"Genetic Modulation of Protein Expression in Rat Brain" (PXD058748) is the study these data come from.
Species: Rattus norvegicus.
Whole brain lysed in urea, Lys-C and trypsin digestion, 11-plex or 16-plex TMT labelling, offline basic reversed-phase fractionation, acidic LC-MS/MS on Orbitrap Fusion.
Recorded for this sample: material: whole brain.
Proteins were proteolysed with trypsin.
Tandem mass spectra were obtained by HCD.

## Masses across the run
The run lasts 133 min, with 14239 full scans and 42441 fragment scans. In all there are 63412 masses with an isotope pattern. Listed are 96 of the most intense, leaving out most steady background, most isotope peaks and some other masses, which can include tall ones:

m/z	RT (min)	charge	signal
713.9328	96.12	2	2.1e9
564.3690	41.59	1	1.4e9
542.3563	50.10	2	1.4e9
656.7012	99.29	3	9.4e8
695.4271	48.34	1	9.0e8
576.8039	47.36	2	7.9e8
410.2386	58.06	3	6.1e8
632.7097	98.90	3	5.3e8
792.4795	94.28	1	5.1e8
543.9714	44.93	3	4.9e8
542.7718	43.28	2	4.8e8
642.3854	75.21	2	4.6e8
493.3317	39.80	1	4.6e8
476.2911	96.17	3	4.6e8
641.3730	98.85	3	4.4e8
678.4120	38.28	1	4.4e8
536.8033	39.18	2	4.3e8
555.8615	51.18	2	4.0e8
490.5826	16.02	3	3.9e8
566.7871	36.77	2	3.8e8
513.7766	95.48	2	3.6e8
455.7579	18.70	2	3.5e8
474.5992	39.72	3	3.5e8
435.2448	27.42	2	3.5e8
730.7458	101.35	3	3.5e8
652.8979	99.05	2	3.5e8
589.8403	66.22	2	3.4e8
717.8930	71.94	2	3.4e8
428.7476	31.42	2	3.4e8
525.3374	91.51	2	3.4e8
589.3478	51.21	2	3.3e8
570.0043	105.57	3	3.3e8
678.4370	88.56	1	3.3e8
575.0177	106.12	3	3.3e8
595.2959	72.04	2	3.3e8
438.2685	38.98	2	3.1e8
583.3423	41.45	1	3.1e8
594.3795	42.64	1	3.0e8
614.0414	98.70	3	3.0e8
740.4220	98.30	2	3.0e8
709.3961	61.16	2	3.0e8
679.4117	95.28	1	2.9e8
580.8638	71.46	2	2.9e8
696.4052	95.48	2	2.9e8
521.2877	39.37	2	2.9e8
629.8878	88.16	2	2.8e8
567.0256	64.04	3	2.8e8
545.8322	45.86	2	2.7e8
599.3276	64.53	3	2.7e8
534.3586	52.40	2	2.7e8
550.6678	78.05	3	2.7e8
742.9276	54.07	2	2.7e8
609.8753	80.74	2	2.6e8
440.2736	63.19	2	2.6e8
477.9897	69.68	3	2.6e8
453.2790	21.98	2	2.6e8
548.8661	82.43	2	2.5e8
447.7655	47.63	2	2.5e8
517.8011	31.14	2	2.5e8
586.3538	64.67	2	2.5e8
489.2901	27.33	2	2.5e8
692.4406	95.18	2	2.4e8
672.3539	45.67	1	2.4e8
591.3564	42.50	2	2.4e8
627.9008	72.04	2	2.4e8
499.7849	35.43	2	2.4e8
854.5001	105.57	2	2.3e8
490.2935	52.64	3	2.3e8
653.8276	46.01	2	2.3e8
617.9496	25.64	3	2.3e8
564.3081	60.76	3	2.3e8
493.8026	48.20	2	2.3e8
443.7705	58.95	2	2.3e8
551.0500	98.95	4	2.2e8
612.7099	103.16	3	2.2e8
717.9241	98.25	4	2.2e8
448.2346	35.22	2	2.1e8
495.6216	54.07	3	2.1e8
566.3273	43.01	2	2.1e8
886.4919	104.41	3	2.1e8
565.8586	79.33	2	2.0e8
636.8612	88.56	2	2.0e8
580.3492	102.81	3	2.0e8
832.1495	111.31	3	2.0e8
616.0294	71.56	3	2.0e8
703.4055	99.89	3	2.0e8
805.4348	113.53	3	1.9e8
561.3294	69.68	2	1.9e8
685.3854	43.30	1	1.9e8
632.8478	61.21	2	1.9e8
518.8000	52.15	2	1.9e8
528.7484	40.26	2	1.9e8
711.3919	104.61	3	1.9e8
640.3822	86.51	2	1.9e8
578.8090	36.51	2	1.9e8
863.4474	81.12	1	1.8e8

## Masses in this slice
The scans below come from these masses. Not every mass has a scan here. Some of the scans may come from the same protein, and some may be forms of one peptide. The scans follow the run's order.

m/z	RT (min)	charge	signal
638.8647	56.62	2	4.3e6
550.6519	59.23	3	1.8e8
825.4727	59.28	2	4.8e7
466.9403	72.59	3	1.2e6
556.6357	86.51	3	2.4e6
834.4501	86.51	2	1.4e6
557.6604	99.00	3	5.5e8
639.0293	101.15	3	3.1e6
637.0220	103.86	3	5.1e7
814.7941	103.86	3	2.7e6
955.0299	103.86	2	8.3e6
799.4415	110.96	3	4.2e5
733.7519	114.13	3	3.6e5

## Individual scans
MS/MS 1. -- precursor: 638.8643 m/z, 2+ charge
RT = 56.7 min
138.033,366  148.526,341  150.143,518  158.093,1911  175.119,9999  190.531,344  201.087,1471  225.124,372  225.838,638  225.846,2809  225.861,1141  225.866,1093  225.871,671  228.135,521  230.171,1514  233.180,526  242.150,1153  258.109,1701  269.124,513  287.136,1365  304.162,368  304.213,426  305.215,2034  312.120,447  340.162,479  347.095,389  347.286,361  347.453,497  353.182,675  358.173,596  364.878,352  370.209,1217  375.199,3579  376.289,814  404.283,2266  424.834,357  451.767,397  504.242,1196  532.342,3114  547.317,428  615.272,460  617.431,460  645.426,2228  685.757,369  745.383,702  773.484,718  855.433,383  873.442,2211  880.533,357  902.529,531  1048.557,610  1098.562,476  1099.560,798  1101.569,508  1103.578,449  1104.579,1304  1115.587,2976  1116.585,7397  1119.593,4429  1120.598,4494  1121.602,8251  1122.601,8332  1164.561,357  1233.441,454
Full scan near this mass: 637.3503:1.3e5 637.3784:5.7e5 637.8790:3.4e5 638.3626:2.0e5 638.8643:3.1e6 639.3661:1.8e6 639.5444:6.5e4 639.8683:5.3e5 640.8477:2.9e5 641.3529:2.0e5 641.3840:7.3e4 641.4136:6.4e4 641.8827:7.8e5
Explained peaks: 175.12 y1 +R, 304.16 y2 +E, 375.20 y3 +A, 504.24 y4 +E, 745.38 y6 +LQ, 873.44 y7 +Q, 404.28 b1 +[+304.2071]-V, 532.34 b2 +Q, 645.43 b3 +L, 773.48 b4 +Q, 902.53 b5 +E, 158.09 y1-NH3, 287.14 y2-NH3, 358.17 y3-NH3, 615.27 y5-NH3, 855.43 y7-H2O, 376.29 a1, 617.43 a3, 370.21 int. QLQ, 305.22 tag ion
Putative peptide: [+304.2071]-VQLQEAER
Confidence: 99%

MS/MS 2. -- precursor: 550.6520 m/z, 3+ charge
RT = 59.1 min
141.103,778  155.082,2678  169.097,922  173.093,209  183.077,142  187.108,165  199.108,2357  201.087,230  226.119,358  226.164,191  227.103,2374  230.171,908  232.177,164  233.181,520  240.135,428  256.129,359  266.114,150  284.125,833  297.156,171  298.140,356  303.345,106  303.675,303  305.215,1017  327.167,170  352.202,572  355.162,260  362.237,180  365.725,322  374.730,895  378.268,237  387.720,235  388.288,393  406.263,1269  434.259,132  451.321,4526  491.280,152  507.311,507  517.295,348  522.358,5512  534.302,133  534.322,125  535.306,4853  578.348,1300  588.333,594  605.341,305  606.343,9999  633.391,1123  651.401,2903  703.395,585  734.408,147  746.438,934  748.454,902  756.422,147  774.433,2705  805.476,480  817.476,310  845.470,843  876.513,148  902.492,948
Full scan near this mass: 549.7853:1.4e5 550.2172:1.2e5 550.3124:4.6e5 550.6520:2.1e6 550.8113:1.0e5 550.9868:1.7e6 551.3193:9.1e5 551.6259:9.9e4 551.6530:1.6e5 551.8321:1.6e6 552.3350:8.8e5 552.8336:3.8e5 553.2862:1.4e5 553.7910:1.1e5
Explained peaks: 451.32 y1 +K[+304.2071], 226.16 y1++, 522.36 y2 +A, 651.40 y3 +E, 748.45 y4 +P, 374.73 y4++, 805.48 y5 +G, 876.51 y6 +A, 406.26 b1 +[+304.2071]-T, 535.31 b2 +E, 606.34 b3 +A, 703.40 b4 +P, 774.43 b5 +A, 845.47 b6 +A, 902.49 b7 +G, 633.39 y3-H2O, 365.73 y4-H2O++, 517.30 b2-H2O, 588.33 b3-H2O, 756.42 b5-H2O, 378.27 a1, 507.31 a2, 578.35 a3, 746.44 a5, 817.48 a6, 141.10 int. AP-CO, 155.08 int. GP, 169.10 int. AP, 173.09 int. EA-CO, 183.08 int. EA-H2O, 199.11 int. PE-CO, 201.09 int. EA, 226.12 int. AGP, 227.10 int. PE, 240.14 int. APA, 266.11 int. GPE-H2O, 284.13 int. GPE, 297.16 int. PAAG, 298.14 int. EAP, 355.16 int. AGPE, 305.22 tag ion
Putative peptide: [+304.2071]-TEAPAAGPEAK[+304.2071]
Confidence: 99%

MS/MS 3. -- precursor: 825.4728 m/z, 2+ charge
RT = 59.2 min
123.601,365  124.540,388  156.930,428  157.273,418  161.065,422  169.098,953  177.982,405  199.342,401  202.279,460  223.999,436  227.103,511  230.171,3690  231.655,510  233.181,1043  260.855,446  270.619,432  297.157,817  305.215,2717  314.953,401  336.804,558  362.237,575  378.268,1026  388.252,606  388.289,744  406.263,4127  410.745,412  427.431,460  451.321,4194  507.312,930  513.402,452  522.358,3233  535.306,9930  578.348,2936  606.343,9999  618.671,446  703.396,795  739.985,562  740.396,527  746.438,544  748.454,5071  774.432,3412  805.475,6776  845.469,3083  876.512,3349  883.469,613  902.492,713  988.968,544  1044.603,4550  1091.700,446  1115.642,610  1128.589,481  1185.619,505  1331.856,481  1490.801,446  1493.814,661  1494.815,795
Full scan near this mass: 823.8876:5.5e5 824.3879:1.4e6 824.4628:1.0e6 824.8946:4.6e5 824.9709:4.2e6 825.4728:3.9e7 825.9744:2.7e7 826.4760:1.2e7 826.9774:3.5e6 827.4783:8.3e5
The same neutral mass as scan 2, at another charge and at about the same time. The peaks in common include that scan's b5, b6, b7, y1, y2, y4, y5 and y6.
Explained peaks: 451.32 y1 +K[+304.2071], 522.36 y2 +A, 748.45 y4 +PE, 805.48 y5 +G, 876.51 y6 +A, 1044.60 y8 +PA, 1115.64 y9 +A, 406.26 b1 +[+304.2071]-T, 535.31 b2 +E, 606.34 b3 +A, 703.40 b4 +P, 774.43 b5 +A, 845.47 b6 +A, 902.49 b7 +G, 1128.59 b9 +PE, 378.27 a1, 507.31 a2, 578.35 a3, 746.44 a5, 169.10 int. AP, 227.10 int. PE, 297.16 int. PAAG, 305.22 tag ion
Putative peptide: [+304.2071]-TEAPAAGPEAK[+304.2071]
Confidence: 99%

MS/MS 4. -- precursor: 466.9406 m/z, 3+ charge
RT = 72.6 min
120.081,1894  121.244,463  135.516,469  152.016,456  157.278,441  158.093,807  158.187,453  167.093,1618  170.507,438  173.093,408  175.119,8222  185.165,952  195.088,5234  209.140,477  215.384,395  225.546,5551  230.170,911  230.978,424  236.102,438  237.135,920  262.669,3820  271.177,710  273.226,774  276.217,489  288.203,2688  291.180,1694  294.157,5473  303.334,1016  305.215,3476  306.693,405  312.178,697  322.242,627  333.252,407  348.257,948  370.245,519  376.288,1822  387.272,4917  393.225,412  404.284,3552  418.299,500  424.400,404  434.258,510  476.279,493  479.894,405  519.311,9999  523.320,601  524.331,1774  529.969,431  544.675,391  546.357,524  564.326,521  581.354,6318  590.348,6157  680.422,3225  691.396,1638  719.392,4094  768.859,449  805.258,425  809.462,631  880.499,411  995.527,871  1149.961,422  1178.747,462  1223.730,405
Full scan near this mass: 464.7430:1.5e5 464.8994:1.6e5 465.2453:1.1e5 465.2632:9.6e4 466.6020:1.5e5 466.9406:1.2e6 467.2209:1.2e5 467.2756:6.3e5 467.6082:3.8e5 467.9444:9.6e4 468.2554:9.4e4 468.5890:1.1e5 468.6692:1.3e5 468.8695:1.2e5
Explained peaks: 175.12 y1 +R, 288.20 y2 +I, 387.27 y3 +V, 524.33 y4 +H, 262.67 y4++, 581.35 y5 +G, 291.18 y5++, 680.42 y6 +V, 809.46 y7 +E, 880.50 y8 +A, 995.53 y9 +D, 404.28 b1 +[+304.2071]-V, 519.31 b2 +D, 590.35 b3 +A, 719.39 b4 +E, 158.09 y1-NH3, 271.18 y2-NH3, 370.25 y3-NH3, 564.33 y5-NH3, 376.29 a1, 691.40 a4, 167.09 int. GH-CO, 195.09 int. GH, 209.14 int. HV-CO, 237.14 int. HV, 294.16 int. VGH, 393.23 int. VGHV, 305.22 tag ion
Putative peptide: [+304.2071]-VDAEVGHVIR
Confidence: 99%

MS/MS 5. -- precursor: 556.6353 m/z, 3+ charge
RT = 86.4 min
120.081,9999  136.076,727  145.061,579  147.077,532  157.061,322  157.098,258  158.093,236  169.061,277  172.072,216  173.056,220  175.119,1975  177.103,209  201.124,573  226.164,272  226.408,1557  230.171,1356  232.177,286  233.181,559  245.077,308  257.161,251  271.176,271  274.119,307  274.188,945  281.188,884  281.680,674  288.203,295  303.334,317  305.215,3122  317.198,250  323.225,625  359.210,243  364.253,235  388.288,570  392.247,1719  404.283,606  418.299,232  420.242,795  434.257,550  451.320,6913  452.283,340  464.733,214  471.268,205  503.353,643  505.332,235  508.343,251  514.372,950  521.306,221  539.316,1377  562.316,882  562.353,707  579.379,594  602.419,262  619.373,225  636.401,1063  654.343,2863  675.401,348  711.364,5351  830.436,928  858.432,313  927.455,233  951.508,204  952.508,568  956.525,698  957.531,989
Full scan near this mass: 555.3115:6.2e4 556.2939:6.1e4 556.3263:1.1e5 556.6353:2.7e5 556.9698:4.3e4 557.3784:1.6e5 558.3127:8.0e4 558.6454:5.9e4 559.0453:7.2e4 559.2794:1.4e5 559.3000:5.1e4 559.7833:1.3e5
Explained peaks: 451.32 y1 +K[+304.2071], 226.16 y1++, 579.38 y2 +Q, 636.40 y3 +G, 957.53 y6 +FSS, 392.25 b1 +[+304.2071]-S, 539.32 b2 +F, 654.34 b3 +D, 711.36 b4 +G, 858.43 b5 +F, 562.35 y2-NH3, 281.68 y2-NH3++, 619.37 y3-NH3, 521.31 b2-H2O, 927.46 b6-H2O, 364.25 a1, 830.44 a5, 145.06 int. SG, 173.06 int. DG, 120.08 Imm-F, 305.22 tag ion
Putative peptide: [+304.2071]-SFDGFSSGQK[+304.2071]
Confidence: 99%

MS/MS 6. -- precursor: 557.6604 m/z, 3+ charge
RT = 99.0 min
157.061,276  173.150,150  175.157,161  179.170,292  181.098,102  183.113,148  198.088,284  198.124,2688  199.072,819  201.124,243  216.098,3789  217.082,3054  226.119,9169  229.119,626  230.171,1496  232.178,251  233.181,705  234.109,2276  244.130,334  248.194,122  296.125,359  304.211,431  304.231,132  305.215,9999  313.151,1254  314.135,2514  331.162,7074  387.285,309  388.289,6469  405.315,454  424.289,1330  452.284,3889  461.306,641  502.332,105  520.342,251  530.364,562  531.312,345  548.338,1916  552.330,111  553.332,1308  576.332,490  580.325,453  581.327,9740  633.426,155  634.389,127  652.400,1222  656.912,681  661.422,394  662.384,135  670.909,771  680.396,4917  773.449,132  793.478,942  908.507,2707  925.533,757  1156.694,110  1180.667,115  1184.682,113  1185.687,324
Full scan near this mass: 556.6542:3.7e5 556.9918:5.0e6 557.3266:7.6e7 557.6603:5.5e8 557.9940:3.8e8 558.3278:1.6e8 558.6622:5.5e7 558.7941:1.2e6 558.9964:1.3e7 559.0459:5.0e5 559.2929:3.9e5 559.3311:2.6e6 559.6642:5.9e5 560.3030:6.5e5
Explained peaks: 234.11 y2 +QS, 331.16 y3 +P, 452.28 b1 +[+304.2071]-F, 581.33 b2 +E, 680.40 b3 +V, 793.48 b4 +L, 908.51 b5 +D, 670.91 b6++ +K[+304.2071], 216.10 y2-H2O, 217.08 y2-NH3, 313.15 y3-H2O, 314.14 y3-NH3, 662.38 b3-H2O, 424.29 a1, 553.33 a2, 652.40 a3, 198.12 int. PQ-CO, 201.12 int. EV-CO, 226.12 int. PQ, 229.12 int. EV, 520.34 int. DK[+304.2071]-CO, 530.36 int. K[+304.2071]P, 548.34 int. DK[+304.2071], 661.42 int. LDK[+304.2071], 773.45 int. DK[+304.2071]PQ, 305.22 tag ion
Putative peptide: [+304.2071]-FEVLDK[+304.2071]PQS
Confidence: 99%

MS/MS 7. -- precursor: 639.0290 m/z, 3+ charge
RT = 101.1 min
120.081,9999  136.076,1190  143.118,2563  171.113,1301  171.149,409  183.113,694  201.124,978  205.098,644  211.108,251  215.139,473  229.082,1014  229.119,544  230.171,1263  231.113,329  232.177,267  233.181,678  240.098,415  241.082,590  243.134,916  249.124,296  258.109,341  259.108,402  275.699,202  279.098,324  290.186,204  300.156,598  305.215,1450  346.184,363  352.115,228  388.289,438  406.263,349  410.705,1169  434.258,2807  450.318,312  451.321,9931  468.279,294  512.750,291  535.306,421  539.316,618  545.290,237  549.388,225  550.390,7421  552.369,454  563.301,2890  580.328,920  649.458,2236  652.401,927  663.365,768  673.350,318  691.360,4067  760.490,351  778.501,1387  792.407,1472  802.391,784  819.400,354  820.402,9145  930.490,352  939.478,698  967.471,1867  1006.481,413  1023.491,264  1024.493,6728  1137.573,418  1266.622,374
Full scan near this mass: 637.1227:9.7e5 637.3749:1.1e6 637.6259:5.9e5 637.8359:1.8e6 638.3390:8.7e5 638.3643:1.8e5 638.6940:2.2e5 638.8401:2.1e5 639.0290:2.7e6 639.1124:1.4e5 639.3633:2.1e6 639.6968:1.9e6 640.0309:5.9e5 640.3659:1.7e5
Explained peaks: 451.32 y1 +K[+304.2071], 550.39 y2 +V, 275.70 y2++, 649.46 y3 +V, 778.50 y4 +E, 434.26 b1 +[+304.2071]-E, 563.30 b2 +E, 691.36 b3 +Q, 820.40 b4 +E, 967.47 b5 +F, 1024.49 b6 +G, 1137.57 b7 +I, 1266.62 b8 +E, 760.49 y4-H2O, 545.29 b2-H2O, 673.35 b3-H2O, 802.39 b4-H2O, 1006.48 b6-H2O, 406.26 a1, 535.31 a2, 663.37 a3, 792.41 a4, 939.48 a5, 143.12 int. GI-CO, 171.11 int. GI, 201.12 int. EV-CO, 205.10 int. FG, 211.11 int. EV-H2O, 215.14 int. IE-CO, 229.12 int. EV, 240.10 int. EQ-H2O, 243.13 int. IE, 258.11 int. EQ, 300.16 int. GIE, 120.08 Imm-F, 305.22 tag ion
Putative peptide: [+304.2071]-EEQEFGIEVVK[+304.2071]
Confidence: 99%

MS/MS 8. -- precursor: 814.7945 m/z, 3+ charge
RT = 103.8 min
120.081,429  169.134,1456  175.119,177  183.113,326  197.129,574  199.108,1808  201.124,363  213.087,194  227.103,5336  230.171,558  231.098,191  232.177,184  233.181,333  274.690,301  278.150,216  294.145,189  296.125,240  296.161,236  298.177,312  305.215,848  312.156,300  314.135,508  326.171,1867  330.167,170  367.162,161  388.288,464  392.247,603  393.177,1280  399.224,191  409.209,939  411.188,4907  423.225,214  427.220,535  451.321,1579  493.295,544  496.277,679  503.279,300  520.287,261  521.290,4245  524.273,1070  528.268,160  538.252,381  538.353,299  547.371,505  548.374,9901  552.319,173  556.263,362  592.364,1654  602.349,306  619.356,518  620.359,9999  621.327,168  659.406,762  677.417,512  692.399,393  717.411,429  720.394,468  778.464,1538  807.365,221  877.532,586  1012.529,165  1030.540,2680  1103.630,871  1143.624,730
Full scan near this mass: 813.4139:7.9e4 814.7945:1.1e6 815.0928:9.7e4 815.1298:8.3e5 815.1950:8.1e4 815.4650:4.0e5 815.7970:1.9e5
Explained peaks: 451.32 y1 +K[+304.2071], 548.37 y2 +P, 274.69 y2++, 677.42 y3 +E, 778.46 y4 +T, 877.53 y5 +V, 1103.63 y7 +PE, 552.32 y7++, 392.25 b1 +[+304.2071]-S, 521.29 b2 +E, 620.36 b3 +V, 717.41 b4 +P, 1030.54 b7 +PTD, 1143.62 b8 +I, 659.41 y3-H2O, 503.28 b2-H2O, 602.35 b3-H2O, 1012.53 b7-H2O, 493.30 a2, 592.36 a3, 169.13 int. VP-CO, 183.11 int. VT-H2O, 197.13 int. VP, 199.11 int. PT, 201.12 int. VT, 213.09 int. TE-H2O, 227.10 int. PE, 231.10 int. TE, 278.15 int. PPT-H2O, 296.13 int. PTD-H2O, 296.16 int. PPT, 312.16 int. TDI-H2O, 314.14 int. PTD, 326.17 int. EVP, 330.17 int. TDI, 411.19 int. PPTD, 423.23 int. EVPP, 427.22 int. PTDI, 524.27 int. PPTDI, 556.26 int. PEVTE, 621.33 int. PPTDIP, 305.22 tag ion
Putative peptide: [+304.2071]-SEVPPTDIPVPEVTEPK[+304.2071]
Confidence: 99%

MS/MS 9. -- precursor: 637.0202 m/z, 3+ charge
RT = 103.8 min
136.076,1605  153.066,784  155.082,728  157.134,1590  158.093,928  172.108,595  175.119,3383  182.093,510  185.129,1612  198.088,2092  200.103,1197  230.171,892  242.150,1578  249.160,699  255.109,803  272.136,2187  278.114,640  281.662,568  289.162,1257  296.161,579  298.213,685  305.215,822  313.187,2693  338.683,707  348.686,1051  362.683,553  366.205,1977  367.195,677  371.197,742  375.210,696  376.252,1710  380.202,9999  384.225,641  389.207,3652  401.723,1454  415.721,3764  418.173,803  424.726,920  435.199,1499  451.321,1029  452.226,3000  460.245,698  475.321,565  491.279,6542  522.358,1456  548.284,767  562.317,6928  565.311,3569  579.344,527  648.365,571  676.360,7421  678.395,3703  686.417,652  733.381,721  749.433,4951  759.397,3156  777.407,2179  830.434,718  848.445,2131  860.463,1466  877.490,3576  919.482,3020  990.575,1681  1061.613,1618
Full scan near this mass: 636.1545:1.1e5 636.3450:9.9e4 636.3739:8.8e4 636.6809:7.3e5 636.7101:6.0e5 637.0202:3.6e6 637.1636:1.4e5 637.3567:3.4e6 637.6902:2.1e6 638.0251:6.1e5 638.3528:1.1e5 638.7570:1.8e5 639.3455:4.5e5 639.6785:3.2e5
Explained peaks: 175.12 y1 +R, 289.16 y2 +N, 452.23 y3 +Y, 565.31 y4 +L, 678.40 y5 +I, 749.43 y6 +A, 877.49 y7 +Q, 990.58 y8 +L, 1061.61 y9 +A, 376.25 b1 +[+304.2071]-A, 491.28 b2 +D, 562.32 b3 +A, 676.36 b4 +N, 777.41 b5 +T, 848.45 b6 +A, 919.48 b7 +A, 158.09 y1-NH3, 272.14 y2-NH3, 435.20 y3-NH3, 548.28 y4-NH3, 860.46 y7-NH3, 759.40 b5-H2O, 830.43 b6-H2O, 648.37 a4, 157.13 int. AL-CO, 172.11 int. QA-CO, 185.13 int. AL, 200.10 int. QA, 242.15 int. LQ, 278.11 int. YN, 298.21 int. AIL, 313.19 int. ALQ, 384.23 int. AALQ, 136.08 Imm-Y, 305.22 tag ion
Putative peptide: [+304.2071]-ADANTAALQAILYNR
Confidence: 99%

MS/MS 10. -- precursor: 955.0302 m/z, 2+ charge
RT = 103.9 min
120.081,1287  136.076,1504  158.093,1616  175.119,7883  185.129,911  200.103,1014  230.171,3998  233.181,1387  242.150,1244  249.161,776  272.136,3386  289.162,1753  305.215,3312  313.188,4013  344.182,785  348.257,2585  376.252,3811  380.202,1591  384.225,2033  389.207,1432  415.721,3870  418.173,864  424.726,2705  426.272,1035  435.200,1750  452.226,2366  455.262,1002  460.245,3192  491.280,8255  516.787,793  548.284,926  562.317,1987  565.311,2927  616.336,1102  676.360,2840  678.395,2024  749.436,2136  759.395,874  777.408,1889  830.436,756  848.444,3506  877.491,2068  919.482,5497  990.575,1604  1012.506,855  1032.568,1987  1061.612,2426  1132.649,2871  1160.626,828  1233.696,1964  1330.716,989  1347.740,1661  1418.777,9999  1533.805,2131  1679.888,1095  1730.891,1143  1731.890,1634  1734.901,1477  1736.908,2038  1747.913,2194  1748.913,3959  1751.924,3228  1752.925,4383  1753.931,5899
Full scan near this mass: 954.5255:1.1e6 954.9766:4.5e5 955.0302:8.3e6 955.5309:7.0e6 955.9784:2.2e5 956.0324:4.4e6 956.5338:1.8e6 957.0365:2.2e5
Same neutral mass as scan 9, in a different charge state and at about the same time. Recurring here: scan 9's y2, y3, y4, y5, y6, y7, y8 and y9.
Explained peaks: 175.12 y1 +R, 289.16 y2 +N, 452.23 y3 +Y, 565.31 y4 +L, 678.40 y5 +I, 749.44 y6 +A, 877.49 y7 +Q, 990.58 y8 +L, 1061.61 y9 +A, 1132.65 y10 +A, 1233.70 y11 +T, 1347.74 y12 +N, 1418.78 y13 +A, 1533.81 y14 +D, 376.25 b1 +[+304.2071]-A, 491.28 b2 +D, 562.32 b3 +A, 676.36 b4 +N, 777.41 b5 +T, 848.44 b6 +A, 919.48 b7 +A, 1032.57 b8 +L, 1160.63 b9 +Q, 158.09 y1-NH3, 272.14 y2-NH3, 435.20 y3-NH3, 548.28 y4-NH3, 1330.72 y12-NH3, 759.40 b5-H2O, 830.44 b6-H2O, 348.26 a1, 185.13 int. AL, 200.10 int. QA, 242.15 int. LQ, 313.19 int. ALQ, 384.23 int. AALQ, 426.27 int. LQAI, 136.08 Imm-Y, 305.22 tag ion
Putative peptide: [+304.2071]-ADANTAALQAILYNR
Confidence: 99%

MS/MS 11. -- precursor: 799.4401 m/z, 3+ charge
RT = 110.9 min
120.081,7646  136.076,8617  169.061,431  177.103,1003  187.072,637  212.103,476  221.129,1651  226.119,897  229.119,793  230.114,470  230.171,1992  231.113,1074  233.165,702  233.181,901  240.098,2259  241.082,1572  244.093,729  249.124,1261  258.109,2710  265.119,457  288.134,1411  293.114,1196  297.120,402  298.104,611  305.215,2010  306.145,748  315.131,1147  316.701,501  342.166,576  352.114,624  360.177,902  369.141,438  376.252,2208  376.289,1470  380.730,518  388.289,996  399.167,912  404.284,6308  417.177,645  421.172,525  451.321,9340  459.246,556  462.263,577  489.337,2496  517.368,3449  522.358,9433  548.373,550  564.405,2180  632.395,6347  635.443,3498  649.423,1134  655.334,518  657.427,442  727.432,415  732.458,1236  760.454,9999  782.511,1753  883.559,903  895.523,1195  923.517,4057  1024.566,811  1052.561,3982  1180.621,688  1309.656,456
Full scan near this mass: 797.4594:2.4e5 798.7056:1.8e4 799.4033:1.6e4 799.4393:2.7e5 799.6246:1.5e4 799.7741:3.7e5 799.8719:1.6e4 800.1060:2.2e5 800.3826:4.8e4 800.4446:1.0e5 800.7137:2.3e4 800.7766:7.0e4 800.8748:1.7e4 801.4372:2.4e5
Explained peaks: 451.32 y1 +K[+304.2071], 522.36 y2 +A, 635.44 y3 +L, 782.51 y4 +F, 883.56 y5 +T, 404.28 b1 +[+304.2071]-V, 517.37 b2 +L, 632.40 b3 +D, 760.45 b4 +Q, 923.52 b5 +Y, 1052.56 b6 +E, 1180.62 b7 +Q, 1309.66 b8 +E, 376.29 a1, 732.46 a4, 895.52 a5, 1024.57 a6, 169.06 int. EG-H2O, 187.07 int. EG, 221.13 int. FT-CO, 229.12 int. LD, 230.11 int. EQ-CO, 231.11 int. FT-H2O, 240.10 int. EQ-H2O, 244.09 int. DQ, 249.12 int. FT, 258.11 int. EQ, 265.12 int. YE-CO, 288.13 int. GFT-H2O, 293.11 int. YE, 297.12 int. QEG-H2O, 306.15 int. GFT, 315.13 int. QEG, 421.17 int. QYE, 120.08 Imm-F, 136.08 Imm-Y, 305.22 tag ion
Putative peptide: [+304.2071]-VLDQYEQEGFTFLAK[+304.2071]
Confidence: 99%

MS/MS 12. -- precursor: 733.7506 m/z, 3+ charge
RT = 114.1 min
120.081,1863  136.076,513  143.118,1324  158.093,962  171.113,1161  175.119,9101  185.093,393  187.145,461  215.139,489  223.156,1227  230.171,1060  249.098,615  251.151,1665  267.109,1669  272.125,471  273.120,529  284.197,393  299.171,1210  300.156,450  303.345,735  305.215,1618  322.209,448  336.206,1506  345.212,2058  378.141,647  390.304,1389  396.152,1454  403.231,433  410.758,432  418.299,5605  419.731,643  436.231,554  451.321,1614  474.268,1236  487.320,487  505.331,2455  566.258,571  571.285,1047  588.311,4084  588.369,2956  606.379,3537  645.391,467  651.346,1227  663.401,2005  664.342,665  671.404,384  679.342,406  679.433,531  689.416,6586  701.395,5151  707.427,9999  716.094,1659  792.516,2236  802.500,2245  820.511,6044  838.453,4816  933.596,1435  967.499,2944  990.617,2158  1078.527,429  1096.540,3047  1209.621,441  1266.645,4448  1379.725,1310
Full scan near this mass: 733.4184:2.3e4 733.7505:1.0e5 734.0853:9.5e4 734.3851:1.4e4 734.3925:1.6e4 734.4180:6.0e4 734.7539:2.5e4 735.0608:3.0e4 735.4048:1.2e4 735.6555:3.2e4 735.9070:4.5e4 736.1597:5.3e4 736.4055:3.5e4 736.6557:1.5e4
Explained peaks: 175.12 y1 +R, 403.23 y3 +LD, 474.27 y4 +A, 588.31 y5 +N, 701.40 y6 +L, 838.45 y7 +H, 419.73 y7++, 967.50 y8 +E, 1096.54 y9 +E, 1209.62 y10 +L, 1266.65 y11 +G, 1379.73 y12 +I, 418.30 b1 +[+304.2071]-I, 505.33 b2 +S, 606.38 b3 +T, 707.43 b4 +T, 820.51 b5 +L, 933.60 b6 +I, 990.62 b7 +G, 158.09 y1-NH3, 273.12 y2-NH3, 571.29 y5-NH3, 1078.53 y9-H2O, 487.32 b2-H2O, 588.37 b3-H2O, 689.42 b4-H2O, 802.50 b5-H2O, 390.30 a1, 679.43 a4, 792.52 a5, 143.12 int. IG-CO, 171.11 int. IG, 187.15 int. TL-CO, 215.14 int. TL, 223.16 int. HL-CO, 249.10 int. EH-H2O, 251.15 int. HL, 267.11 int. EH, 284.20 int. LIG, 299.17 int. LNA, 300.16 int. GLE, 378.14 int. EEH-H2O, 396.15 int. EEH, 436.23 int. HLNA, 305.22 tag ion
Putative peptide: [+304.2071]-ISTTLIGLEEHLNALDR
Confidence: 99%

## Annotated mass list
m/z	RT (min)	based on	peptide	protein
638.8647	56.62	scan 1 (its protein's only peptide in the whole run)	[+304.2071]-VQLQEAER	Ktn1 (rests on one peptide)
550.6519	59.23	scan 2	[+304.2071]-TEAPAAGPEAK[+304.2071]	Basp1
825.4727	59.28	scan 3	[+304.2071]-TEAPAAGPEAK[+304.2071]	Basp1
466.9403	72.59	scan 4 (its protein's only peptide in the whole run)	[+304.2071]-VDAEVGHVIR	Fat1 (rests on one peptide)
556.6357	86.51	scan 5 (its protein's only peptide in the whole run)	[+304.2071]-SFDGFSSGQK[+304.2071]	Hebp2 (rests on one peptide)
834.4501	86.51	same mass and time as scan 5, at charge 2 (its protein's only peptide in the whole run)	[+304.2071]-SFDGFSSGQK[+304.2071]	Hebp2 (rests on one peptide)
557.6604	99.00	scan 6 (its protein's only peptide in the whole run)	[+304.2071]-FEVLDK[+304.2071]PQS	Atp5pf (rests on one peptide)
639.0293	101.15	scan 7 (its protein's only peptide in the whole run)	[+304.2071]-EEQEFGIEVVK[+304.2071]	Crbn (rests on one peptide)
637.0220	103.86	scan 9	[+304.2071]-ADANTAALQAILYNR	Mt-nd5
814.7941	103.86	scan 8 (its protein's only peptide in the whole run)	[+304.2071]-SEVPPTDIPVPEVTEPK[+304.2071]	Prkcsh (rests on one peptide)
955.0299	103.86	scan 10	[+304.2071]-ADANTAALQAILYNR	Mt-nd5
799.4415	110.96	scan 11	[+304.2071]-VLDQYEQEGFTFLAK[+304.2071]	Atg7
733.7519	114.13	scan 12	[+304.2071]-ISTTLIGLEEHLNALDR	Tkfc